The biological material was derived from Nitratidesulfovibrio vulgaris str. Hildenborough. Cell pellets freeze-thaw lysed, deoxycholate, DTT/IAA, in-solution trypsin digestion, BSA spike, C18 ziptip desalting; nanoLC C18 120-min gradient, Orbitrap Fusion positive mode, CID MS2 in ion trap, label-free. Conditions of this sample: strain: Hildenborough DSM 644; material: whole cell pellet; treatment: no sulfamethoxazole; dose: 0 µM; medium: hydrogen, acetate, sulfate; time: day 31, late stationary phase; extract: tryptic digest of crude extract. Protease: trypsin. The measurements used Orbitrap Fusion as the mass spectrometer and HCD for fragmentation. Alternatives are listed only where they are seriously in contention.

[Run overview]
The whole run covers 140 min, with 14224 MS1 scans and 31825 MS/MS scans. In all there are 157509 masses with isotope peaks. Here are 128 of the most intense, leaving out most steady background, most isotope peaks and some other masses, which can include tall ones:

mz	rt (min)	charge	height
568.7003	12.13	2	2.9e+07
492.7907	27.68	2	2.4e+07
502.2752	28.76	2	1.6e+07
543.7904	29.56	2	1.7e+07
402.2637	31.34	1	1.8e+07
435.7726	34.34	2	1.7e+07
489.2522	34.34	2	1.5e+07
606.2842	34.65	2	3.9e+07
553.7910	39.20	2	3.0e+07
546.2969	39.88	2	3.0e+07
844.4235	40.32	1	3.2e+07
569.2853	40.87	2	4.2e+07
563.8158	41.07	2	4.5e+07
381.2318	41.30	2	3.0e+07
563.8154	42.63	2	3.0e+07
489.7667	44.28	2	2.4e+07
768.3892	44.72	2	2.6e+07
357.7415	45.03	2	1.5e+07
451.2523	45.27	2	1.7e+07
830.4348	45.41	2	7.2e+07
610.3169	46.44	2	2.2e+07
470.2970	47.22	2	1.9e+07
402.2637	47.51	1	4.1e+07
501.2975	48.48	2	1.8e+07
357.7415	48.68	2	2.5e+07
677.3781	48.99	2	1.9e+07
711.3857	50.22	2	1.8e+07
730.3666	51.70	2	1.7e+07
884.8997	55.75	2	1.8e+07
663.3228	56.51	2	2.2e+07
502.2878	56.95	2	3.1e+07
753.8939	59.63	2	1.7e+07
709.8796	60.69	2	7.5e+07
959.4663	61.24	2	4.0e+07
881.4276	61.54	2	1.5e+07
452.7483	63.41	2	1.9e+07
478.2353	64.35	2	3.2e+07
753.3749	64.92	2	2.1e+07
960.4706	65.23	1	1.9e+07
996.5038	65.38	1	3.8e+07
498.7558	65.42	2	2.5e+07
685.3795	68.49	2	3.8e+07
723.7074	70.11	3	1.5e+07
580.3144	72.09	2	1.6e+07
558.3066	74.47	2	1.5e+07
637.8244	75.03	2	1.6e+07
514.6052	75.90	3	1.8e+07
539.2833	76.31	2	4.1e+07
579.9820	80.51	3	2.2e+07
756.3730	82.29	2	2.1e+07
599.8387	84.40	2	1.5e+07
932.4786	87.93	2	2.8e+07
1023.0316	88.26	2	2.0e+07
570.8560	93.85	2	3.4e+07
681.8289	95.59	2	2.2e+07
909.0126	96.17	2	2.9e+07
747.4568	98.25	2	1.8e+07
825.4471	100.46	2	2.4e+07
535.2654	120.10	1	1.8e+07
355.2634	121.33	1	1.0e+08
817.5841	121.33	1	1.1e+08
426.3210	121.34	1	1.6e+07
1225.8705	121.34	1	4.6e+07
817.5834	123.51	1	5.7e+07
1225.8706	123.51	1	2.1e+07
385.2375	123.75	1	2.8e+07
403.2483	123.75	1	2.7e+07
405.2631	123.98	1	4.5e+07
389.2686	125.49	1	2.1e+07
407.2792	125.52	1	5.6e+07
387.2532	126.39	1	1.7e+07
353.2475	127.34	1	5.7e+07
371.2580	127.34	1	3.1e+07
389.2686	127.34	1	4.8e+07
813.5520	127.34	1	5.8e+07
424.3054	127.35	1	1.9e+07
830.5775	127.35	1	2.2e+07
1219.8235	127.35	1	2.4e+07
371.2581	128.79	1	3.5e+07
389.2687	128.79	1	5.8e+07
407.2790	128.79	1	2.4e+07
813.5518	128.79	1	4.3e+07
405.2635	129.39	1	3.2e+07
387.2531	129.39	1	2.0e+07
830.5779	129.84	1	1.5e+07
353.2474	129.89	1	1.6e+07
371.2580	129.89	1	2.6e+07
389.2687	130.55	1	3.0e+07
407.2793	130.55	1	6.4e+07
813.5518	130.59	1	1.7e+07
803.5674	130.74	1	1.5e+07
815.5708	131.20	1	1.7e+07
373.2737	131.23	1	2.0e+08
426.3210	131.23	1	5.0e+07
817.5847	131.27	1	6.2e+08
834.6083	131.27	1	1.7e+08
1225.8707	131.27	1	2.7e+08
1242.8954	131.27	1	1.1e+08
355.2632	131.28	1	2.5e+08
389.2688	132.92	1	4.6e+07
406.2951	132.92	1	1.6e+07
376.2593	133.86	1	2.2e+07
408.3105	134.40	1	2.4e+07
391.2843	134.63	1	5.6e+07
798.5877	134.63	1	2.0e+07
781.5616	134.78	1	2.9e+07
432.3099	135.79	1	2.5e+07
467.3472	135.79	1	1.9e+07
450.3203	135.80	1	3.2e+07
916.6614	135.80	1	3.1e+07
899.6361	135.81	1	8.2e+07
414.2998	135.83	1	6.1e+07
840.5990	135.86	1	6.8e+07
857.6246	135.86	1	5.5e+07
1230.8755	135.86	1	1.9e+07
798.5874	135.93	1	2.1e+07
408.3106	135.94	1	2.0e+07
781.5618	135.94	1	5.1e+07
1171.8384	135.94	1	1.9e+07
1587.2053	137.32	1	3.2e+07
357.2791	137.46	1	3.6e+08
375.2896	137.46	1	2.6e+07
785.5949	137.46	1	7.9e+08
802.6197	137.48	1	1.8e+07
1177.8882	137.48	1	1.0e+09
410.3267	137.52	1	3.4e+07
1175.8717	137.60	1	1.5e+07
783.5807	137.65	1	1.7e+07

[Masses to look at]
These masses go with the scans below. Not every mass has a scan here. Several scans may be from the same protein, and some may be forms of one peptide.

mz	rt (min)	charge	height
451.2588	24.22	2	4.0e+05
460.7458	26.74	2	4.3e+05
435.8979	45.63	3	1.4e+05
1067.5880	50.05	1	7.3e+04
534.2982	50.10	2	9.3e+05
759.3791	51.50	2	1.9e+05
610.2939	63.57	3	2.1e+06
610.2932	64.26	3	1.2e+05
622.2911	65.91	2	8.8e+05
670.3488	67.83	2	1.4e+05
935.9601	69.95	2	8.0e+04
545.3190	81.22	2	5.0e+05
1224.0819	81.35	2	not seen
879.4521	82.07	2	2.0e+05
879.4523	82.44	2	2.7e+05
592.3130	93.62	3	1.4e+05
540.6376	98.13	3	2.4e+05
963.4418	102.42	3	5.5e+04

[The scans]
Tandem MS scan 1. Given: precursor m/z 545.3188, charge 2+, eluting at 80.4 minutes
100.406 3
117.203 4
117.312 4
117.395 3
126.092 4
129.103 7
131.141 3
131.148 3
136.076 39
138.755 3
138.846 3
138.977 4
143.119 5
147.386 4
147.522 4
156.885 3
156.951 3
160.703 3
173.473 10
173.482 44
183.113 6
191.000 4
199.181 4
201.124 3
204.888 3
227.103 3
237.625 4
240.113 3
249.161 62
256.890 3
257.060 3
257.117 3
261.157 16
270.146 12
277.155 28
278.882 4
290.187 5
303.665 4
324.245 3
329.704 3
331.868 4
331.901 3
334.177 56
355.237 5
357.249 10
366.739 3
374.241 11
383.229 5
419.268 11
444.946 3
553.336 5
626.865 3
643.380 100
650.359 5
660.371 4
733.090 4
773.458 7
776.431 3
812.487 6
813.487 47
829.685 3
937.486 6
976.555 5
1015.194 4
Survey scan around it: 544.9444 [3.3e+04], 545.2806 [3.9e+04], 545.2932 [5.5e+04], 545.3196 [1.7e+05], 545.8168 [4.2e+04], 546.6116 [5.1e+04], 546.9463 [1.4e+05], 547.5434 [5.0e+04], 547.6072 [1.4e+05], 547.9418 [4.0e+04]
Sequences that fit:
* LYGIPTAIGGK, 0.99
Annotation:
mz,ion
129.10,y1-18
136.08,Imm-Y
249.16,a2
261.16,y3
270.15,PTA internal
277.16,b2
334.18,b3
374.24,y4
383.23,IPTA internal
643.38,y7
813.49,y9
976.56,y10

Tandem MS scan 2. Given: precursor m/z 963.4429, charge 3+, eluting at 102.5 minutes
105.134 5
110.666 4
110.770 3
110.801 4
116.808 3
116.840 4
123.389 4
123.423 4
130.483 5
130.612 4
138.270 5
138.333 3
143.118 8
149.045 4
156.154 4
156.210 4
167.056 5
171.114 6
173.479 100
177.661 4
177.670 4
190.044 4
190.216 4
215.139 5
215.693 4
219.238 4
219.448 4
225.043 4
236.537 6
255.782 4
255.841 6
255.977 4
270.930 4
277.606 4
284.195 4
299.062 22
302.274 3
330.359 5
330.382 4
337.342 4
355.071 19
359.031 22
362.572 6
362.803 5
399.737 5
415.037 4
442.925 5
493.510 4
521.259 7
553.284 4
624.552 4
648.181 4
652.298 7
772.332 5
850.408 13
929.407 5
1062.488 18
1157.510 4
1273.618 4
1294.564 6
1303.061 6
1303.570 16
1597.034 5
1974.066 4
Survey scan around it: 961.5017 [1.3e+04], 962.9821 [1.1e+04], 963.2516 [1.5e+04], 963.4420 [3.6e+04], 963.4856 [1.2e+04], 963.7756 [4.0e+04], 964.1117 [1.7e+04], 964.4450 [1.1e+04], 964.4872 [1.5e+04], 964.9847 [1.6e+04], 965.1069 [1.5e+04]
Sequences that fit:
* GIIPGTINHETPDPEC[+57.0215]DLNYMTEGSK, 0.90
Annotation:
mz,ion
143.12,a2
171.11,b2
284.20,b3
521.26,y5
652.30,y6
772.33,y13^2
929.41,y8
1157.51,y10
1294.56,y23-17^2
1303.06,y23^2
1303.57,y23^2 isotope

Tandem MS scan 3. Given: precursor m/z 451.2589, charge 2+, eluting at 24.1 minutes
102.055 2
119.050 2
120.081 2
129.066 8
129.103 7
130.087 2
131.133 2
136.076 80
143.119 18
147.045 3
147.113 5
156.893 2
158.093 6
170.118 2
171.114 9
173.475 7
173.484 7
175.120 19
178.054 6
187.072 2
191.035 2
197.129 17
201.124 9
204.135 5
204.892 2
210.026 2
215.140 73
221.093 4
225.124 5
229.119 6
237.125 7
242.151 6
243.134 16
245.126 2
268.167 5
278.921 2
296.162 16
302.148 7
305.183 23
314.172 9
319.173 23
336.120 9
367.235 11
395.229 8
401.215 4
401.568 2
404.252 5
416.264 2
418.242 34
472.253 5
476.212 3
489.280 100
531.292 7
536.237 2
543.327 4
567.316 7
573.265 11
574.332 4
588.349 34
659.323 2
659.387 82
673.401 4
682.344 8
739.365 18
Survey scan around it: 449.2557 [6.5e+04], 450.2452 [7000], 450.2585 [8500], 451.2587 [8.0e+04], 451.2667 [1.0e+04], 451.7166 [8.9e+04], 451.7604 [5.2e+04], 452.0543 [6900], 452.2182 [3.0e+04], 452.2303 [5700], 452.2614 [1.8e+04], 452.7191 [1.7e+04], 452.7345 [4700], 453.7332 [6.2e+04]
Sequences that fit:
* EIAVAVGSR, 0.99
Annotation:
mz,ion
102.06,a1
143.12,AV-28 internal
158.09,y1-17
171.11,AV internal
175.12,y1
215.14,a2
225.12,b2-18
242.15,AVA internal
243.13,b2
245.13,y2-17
296.16,b3-18
302.15,y3-17
314.17,b3
319.17,y3
395.23,b4-18
401.22,y4-17
418.24,y4
472.25,y5-17
489.28,y5
588.35,y6
659.39,y7

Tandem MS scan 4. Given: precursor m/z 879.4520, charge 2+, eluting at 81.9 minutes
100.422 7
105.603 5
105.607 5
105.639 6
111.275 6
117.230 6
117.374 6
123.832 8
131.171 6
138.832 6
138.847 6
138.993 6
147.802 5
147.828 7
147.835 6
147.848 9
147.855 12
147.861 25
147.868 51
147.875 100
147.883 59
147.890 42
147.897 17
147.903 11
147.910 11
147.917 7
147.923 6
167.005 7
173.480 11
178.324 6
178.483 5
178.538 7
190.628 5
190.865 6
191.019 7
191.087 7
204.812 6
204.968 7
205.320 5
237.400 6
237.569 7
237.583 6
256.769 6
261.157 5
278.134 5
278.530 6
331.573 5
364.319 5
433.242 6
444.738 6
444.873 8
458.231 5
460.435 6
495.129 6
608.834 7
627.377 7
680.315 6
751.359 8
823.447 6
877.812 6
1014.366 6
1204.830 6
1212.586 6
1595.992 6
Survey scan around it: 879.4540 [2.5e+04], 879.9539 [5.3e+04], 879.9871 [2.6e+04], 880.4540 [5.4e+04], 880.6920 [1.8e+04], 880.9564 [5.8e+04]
Sequences that fit:
* [-17.0265]-QVFGQHAYNIAITANK, 0.90
Annotation:
mz,ion
261.16,y2
433.24,y4
680.32,b6
751.36,b7
1212.59,b11

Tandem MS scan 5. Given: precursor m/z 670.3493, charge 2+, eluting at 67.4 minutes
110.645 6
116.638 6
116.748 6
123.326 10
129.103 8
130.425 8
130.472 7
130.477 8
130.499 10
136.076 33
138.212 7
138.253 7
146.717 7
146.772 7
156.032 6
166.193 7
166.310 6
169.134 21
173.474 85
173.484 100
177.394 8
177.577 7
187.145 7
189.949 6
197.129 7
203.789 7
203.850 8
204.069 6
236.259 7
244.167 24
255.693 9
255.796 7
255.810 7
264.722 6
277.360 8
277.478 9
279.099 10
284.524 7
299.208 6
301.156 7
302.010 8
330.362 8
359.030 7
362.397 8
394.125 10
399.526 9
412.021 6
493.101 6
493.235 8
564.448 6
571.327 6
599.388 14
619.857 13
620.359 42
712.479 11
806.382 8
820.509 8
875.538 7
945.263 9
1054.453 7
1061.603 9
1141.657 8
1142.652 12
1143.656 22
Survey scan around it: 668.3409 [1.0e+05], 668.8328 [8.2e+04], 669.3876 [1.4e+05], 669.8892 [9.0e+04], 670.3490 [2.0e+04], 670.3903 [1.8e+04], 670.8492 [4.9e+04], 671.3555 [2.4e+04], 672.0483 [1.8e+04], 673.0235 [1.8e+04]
Sequences that fit:
* YDDAYLGIGKPK, 0.99
Annotation:
mz,ion
129.10,y1-18
136.08,Imm-Y
244.17,y2
279.10,b2
394.13,b3
599.39,y6
712.48,y7
875.54,y8
1061.60,y10

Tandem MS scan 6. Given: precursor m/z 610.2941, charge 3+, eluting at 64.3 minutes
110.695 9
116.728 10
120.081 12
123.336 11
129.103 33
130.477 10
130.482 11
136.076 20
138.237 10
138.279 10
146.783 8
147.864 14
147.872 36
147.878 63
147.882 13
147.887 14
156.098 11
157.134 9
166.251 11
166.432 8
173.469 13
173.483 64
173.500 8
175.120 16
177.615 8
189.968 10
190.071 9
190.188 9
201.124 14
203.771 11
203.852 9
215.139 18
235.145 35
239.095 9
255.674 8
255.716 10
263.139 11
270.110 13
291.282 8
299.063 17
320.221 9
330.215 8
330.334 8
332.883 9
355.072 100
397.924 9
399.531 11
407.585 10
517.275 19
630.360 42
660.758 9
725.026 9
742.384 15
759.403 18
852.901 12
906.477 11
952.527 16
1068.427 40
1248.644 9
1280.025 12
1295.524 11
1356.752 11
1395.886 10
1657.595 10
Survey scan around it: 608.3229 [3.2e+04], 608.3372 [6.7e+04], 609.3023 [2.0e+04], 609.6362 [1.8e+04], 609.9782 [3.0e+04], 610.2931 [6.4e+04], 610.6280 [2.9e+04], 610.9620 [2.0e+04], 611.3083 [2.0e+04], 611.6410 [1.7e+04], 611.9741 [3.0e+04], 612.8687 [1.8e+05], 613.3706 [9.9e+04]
Sequences that fit:
* ESEDGRPAEDILAEAAR, 0.90
Annotation:
mz,ion
175.12,y1
517.28,y5
630.36,y6
742.38,y14^2
1068.43,b10-18

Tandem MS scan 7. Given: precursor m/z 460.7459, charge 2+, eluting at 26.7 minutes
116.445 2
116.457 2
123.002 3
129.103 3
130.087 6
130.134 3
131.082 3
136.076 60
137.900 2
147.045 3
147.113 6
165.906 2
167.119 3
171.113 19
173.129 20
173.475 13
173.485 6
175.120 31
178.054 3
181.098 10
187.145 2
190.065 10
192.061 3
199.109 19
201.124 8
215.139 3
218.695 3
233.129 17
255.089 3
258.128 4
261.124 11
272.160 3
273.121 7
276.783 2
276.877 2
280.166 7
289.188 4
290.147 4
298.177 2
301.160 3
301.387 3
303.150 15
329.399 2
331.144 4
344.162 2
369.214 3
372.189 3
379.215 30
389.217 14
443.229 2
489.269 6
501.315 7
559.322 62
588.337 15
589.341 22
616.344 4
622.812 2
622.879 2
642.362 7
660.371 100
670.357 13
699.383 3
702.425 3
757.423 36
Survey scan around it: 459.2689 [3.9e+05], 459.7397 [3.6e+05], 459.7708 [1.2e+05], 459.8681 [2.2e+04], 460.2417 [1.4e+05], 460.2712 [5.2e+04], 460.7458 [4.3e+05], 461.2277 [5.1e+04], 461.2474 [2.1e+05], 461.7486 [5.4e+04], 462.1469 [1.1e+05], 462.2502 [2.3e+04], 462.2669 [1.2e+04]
Sequences that fit:
* YPTVAVDR, 0.99
Annotation:
mz,ion
136.08,Imm-Y
171.11,VA internal
173.13,TV-28 internal
175.12,y1
181.10,PT-18 internal
199.11,PT internal
201.12,TV internal
233.13,a2
261.12,b2
272.16,TVA internal
273.12,y2-17
280.17,y5^2
290.15,y2
298.18,PTV internal
344.16,b3-18
369.21,PTVA internal
372.19,y3-17
379.22,y7^2
389.22,y3
443.23,b4-18
559.32,y5
642.36,y6-18
660.37,y6
757.42,y7

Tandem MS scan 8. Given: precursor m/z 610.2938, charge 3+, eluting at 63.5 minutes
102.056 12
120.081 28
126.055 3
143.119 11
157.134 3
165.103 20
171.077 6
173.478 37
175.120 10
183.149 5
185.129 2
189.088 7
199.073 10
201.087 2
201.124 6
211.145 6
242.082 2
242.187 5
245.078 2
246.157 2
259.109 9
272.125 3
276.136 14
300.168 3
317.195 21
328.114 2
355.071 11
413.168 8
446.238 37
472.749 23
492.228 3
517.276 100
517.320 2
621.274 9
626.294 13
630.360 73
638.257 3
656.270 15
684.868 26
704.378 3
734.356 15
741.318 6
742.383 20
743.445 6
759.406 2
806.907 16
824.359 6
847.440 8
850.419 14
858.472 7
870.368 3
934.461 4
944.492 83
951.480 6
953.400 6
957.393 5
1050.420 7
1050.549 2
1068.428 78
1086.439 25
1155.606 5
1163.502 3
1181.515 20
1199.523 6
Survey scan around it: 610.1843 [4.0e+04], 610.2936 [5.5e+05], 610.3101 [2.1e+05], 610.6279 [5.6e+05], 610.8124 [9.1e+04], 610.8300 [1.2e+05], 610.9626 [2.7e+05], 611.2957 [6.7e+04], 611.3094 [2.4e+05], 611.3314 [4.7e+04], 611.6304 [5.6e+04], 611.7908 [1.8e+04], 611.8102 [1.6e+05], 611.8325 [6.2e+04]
Same precursor as scan 6. The peaks in common include scan 6's y1, y5, y6 and y14^2.
Sequences that fit:
* ESEDGRPAEDILAEAAR, 0.99
Annotation:
mz,ion
102.06,a1
157.13,LA-28 internal
175.12,y1
185.13,LA internal
189.09,a2
199.07,b2-18
201.09,AE internal
245.08,ED internal
246.16,y2
272.13,AEA internal
300.17,y3-17
317.20,y3
328.11,b3-18
413.17,PAED internal
446.24,y4
517.28,y5
630.36,y6
656.27,b6-18
684.87,y13^2
742.38,y14^2
743.45,y7
806.91,y15^2
824.36,b8-18
850.42,y16^2
858.47,y8
953.40,b9-18
1068.43,b10-18
1086.44,b10
1155.61,y11
1181.52,b11-18
1199.52,b11
Apparently also in the isolation window: FQPLLEEGMR/2 at m/z 610.31, with b2 276.14, y4 492.23, y5 621.27, y6 734.36, y7 847.44, y8 944.49

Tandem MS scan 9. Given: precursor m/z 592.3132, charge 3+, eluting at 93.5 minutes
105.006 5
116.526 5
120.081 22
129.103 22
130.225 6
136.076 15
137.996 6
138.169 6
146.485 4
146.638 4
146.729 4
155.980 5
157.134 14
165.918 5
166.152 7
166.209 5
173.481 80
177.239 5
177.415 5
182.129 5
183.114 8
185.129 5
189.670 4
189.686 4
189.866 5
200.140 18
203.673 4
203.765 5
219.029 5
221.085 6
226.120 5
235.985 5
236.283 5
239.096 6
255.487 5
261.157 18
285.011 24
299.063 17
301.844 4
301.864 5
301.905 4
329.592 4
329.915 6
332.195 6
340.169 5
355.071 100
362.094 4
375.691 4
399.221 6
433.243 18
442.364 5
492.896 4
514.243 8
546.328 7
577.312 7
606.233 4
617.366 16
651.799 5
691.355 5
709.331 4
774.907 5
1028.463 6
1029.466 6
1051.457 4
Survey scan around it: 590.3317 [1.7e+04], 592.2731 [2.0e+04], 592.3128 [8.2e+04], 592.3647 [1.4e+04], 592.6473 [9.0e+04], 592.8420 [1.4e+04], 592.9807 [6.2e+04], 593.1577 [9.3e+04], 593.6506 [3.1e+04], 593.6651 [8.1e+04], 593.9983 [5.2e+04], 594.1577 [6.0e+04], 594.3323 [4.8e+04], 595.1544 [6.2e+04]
Sequences that fit:
* QVFGQHAYNIAITANK, 0.90
Annotation:
mz,ion
120.08,Imm-F
129.10,y1-18
136.08,Imm-Y
200.14,a2
261.16,y2
332.20,y3
340.17,b6-18^2
375.69,b7-18^2
433.24,y4
514.24,b9-18^2
546.33,y5
617.37,y6
1028.46,b9-17
1029.47,b9-17 isotope

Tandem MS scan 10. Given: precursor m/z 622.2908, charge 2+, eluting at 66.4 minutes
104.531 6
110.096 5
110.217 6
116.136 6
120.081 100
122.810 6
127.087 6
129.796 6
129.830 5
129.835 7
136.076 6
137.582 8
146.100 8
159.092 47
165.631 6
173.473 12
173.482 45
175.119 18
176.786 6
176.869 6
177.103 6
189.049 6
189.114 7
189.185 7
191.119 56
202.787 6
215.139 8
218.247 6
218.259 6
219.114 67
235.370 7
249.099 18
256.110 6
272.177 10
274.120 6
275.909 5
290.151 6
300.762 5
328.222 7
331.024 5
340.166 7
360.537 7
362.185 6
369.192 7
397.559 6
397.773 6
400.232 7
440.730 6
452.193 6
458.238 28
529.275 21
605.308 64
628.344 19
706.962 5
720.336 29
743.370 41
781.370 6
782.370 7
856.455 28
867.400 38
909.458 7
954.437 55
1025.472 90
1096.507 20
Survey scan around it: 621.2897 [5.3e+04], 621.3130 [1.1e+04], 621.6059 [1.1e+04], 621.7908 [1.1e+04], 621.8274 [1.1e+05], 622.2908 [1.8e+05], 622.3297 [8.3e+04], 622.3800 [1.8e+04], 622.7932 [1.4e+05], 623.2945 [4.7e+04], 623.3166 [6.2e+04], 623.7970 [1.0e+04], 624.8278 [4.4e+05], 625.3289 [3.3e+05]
Sequences that fit:
* FAASFDFGPER, 0.99
Annotation:
mz,ion
120.08,Imm-F
175.12,y1
191.12,a2
219.11,b2
290.15,b3
458.24,y4
605.31,y5
720.34,y6
867.40,y7
954.44,y8
1025.47,y9
1096.51,y10

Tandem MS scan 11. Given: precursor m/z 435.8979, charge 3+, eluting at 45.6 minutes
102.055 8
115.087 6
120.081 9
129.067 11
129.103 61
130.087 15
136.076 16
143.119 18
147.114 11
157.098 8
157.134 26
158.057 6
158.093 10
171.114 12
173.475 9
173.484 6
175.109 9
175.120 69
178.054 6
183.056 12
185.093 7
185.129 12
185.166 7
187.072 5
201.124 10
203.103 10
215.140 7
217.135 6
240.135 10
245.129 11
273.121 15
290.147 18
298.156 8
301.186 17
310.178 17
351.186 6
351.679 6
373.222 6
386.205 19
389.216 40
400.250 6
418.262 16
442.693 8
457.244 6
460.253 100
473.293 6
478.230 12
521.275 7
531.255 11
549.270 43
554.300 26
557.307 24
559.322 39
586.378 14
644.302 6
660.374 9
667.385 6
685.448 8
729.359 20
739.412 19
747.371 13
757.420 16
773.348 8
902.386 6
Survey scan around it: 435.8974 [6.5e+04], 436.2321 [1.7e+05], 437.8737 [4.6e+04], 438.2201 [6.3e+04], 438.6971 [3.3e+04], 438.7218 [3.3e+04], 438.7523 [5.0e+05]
Compared with scan 7, the neutral mass is about 385.19 Da heavier. Shared peaks include scan 7's y1, y2, y3, y5, y6 and y7.
Sequences that fit:
* AGEKYPTVAVDR, 0.99
Annotation:
mz,ion
102.06,Imm-E
129.07,b2
136.08,Imm-Y
143.12,VA-28 internal
158.09,y1-17
171.11,VA internal
175.12,y1
185.09,b4-17^2
187.07,GE internal
201.12,TV internal
273.12,y2-17
290.15,y2
386.21,b4
389.22,y3
460.25,y4
478.23,GEKY internal
521.28,a5
531.26,b5-18
549.27,b5
559.32,y5
660.37,y6
729.36,b7-18
739.41,y7-18
747.37,b7
757.42,y7

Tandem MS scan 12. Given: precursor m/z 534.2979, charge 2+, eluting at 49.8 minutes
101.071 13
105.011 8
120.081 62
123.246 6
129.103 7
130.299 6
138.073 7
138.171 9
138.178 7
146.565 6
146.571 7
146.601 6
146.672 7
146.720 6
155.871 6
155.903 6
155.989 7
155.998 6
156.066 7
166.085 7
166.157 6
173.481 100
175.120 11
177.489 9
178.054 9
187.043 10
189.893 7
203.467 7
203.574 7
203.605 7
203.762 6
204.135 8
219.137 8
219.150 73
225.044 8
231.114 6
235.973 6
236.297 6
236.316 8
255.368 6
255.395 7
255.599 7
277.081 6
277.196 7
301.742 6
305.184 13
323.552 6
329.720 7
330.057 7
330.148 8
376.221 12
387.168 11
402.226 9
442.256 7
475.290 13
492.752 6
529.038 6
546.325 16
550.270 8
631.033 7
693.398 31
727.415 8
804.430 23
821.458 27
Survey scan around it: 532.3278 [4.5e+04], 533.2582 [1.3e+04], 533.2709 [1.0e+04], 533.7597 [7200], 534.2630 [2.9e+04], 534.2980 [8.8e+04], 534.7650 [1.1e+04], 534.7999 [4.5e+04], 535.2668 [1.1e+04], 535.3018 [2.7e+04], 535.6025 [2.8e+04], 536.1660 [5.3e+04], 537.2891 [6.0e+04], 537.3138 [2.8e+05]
Sequences that fit:
* FVQFAVATGK, 0.99
Annotation:
mz,ion
101.07,Imm-Q
120.08,Imm-F
129.10,y1-18
204.14,y2
219.15,a2
305.18,y3
376.22,y4
402.23,y8-18^2
475.29,y5
546.33,y6
693.40,y7
804.43,y8-17
821.46,y8

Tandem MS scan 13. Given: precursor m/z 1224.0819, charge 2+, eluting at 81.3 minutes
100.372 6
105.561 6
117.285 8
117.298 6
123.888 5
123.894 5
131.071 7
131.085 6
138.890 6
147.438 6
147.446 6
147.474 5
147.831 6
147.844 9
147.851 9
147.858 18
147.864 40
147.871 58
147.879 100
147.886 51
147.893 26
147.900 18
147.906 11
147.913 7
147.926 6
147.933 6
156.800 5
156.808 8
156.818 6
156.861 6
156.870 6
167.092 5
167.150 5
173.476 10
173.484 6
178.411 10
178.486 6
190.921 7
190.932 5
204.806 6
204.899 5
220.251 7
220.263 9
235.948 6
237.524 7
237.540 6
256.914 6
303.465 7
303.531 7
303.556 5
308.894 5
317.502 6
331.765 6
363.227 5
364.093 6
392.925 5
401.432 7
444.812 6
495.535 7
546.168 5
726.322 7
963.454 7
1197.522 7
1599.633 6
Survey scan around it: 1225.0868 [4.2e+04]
Sequences that fit: none found

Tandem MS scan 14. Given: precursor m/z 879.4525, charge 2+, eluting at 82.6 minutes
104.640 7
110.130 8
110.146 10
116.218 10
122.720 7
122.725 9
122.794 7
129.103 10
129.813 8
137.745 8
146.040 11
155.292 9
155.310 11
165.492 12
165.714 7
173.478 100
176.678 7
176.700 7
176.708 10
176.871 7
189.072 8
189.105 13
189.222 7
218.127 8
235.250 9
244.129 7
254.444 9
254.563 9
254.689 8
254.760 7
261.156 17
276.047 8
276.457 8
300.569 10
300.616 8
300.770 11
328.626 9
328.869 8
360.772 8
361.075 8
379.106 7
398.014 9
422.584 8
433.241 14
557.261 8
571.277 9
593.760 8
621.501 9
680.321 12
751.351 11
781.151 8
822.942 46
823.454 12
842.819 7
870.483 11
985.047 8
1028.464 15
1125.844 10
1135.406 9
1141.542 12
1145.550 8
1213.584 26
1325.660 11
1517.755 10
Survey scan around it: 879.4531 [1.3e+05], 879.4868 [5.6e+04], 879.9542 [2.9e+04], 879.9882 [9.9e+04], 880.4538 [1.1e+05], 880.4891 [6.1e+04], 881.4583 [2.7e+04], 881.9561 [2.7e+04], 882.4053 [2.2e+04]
The same precursor as scan 4. The peaks in common include scan 4's b6, b7, y2 and y4.
Sequences that fit:
* [-17.0265]-QVFGQHAYNIAITANK, 0.90
Annotation:
mz,ion
129.10,y1-18
244.13,y2-17
261.16,y2
433.24,y4
571.28,b10^2
680.32,b6
751.35,b7
1028.46,b9
1141.54,b10
1325.66,b12

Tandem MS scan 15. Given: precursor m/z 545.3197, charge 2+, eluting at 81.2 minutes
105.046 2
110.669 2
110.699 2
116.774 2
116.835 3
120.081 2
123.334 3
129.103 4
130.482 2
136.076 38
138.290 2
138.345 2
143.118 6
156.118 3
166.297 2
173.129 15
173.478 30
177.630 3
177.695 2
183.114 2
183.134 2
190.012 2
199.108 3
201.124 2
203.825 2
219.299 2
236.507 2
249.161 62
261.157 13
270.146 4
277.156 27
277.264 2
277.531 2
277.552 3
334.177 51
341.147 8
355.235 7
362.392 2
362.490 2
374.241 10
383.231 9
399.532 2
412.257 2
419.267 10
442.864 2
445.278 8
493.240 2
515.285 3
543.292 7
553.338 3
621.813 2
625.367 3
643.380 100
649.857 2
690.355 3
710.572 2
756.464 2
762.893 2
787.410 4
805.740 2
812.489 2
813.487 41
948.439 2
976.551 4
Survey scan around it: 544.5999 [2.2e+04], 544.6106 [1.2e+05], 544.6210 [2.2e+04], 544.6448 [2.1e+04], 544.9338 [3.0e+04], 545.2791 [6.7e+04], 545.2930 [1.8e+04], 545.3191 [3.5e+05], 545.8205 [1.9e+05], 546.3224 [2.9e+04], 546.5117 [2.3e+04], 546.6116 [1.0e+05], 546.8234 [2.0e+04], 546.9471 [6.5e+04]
Same precursor as scan 1. The peaks in common include scan 1's b2, b3, y3, y4, y7, y9 and y10.
Sequences that fit:
* LYGIPTAIGGK, 0.99
Annotation:
mz,ion
129.10,y1-18
136.08,Imm-Y
199.11,PT internal
249.16,a2
261.16,y3
270.15,PTA internal
277.16,b2
334.18,b3
374.24,y4
383.23,IPTA internal
445.28,y5
625.37,y7-18
643.38,y7
756.46,y8
813.49,y9
976.55,y10

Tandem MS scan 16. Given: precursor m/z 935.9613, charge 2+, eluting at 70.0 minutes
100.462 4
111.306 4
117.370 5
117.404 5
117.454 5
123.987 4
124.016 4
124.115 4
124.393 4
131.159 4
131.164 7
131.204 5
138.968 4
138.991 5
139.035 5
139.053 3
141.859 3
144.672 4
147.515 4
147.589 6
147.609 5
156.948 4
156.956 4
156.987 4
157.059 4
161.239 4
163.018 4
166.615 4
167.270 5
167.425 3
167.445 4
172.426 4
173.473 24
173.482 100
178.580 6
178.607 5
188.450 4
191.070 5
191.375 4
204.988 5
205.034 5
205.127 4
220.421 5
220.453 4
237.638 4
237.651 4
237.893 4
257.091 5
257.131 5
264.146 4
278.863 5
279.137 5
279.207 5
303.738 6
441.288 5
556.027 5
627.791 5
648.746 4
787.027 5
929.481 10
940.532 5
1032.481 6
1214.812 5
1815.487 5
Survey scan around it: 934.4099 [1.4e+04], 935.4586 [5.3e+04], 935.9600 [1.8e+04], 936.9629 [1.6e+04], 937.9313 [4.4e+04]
Sequences that fit: no peptide assigned

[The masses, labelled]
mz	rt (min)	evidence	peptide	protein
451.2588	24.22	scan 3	EIAVAVGSR	YkgJ family cysteine cluster protein (Q725Z9)
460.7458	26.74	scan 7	YPTVAVDR	YkgJ family cysteine cluster protein (Q725Z9)
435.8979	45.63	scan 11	AGEKYPTVAVDR	YkgJ family cysteine cluster protein (Q725Z9)
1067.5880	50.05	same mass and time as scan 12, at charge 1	FVQFAVATGK	fabF
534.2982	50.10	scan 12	FVQFAVATGK	fabF
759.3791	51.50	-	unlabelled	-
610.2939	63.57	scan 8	ESEDGRPAEDILAEAAR	YkgJ family cysteine cluster protein (Q725Z9)
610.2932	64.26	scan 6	ESEDGRPAEDILAEAAR	YkgJ family cysteine cluster protein (Q725Z9)
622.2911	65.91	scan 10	FAASFDFGPER	YkgJ family cysteine cluster protein (Q725Z9)
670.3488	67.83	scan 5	YDDAYLGIGKPK	YkgJ family cysteine cluster protein (Q725Z9)
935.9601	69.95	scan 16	unlabelled	-
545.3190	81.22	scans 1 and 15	LYGIPTAIGGK	YkgJ family cysteine cluster protein (Q725Z9)
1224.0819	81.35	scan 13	unlabelled	-
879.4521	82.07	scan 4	[-17.0265]-QVFGQHAYNIAITANK	fabF
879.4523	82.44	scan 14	[-17.0265]-QVFGQHAYNIAITANK	fabF
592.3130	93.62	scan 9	QVFGQHAYNIAITANK	fabF
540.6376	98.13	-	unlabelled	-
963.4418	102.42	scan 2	GIIPGTINHETPDPEC[+57.0215]DLNYMTEGSK	fabF

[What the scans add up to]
- Scans 1, 3, 5, 6, 7, 8, 10, 11 and 15: 7 peptides of YkgJ family cysteine cluster protein (DVU_3274, Q725Z9). These scans cover residues 62-72, 96-112, 138-148, 159-170, 181-189 and 208-219 of its 222 residues.
- Scans 2, 4, 9, 12 and 14: 3 peptides of 3-oxoacyl-[acyl-carrier-protein] synthase 2 (fabF, Q72CS9). These scans cover residues 74-83, 322-337 and 362-387 of its 415 residues.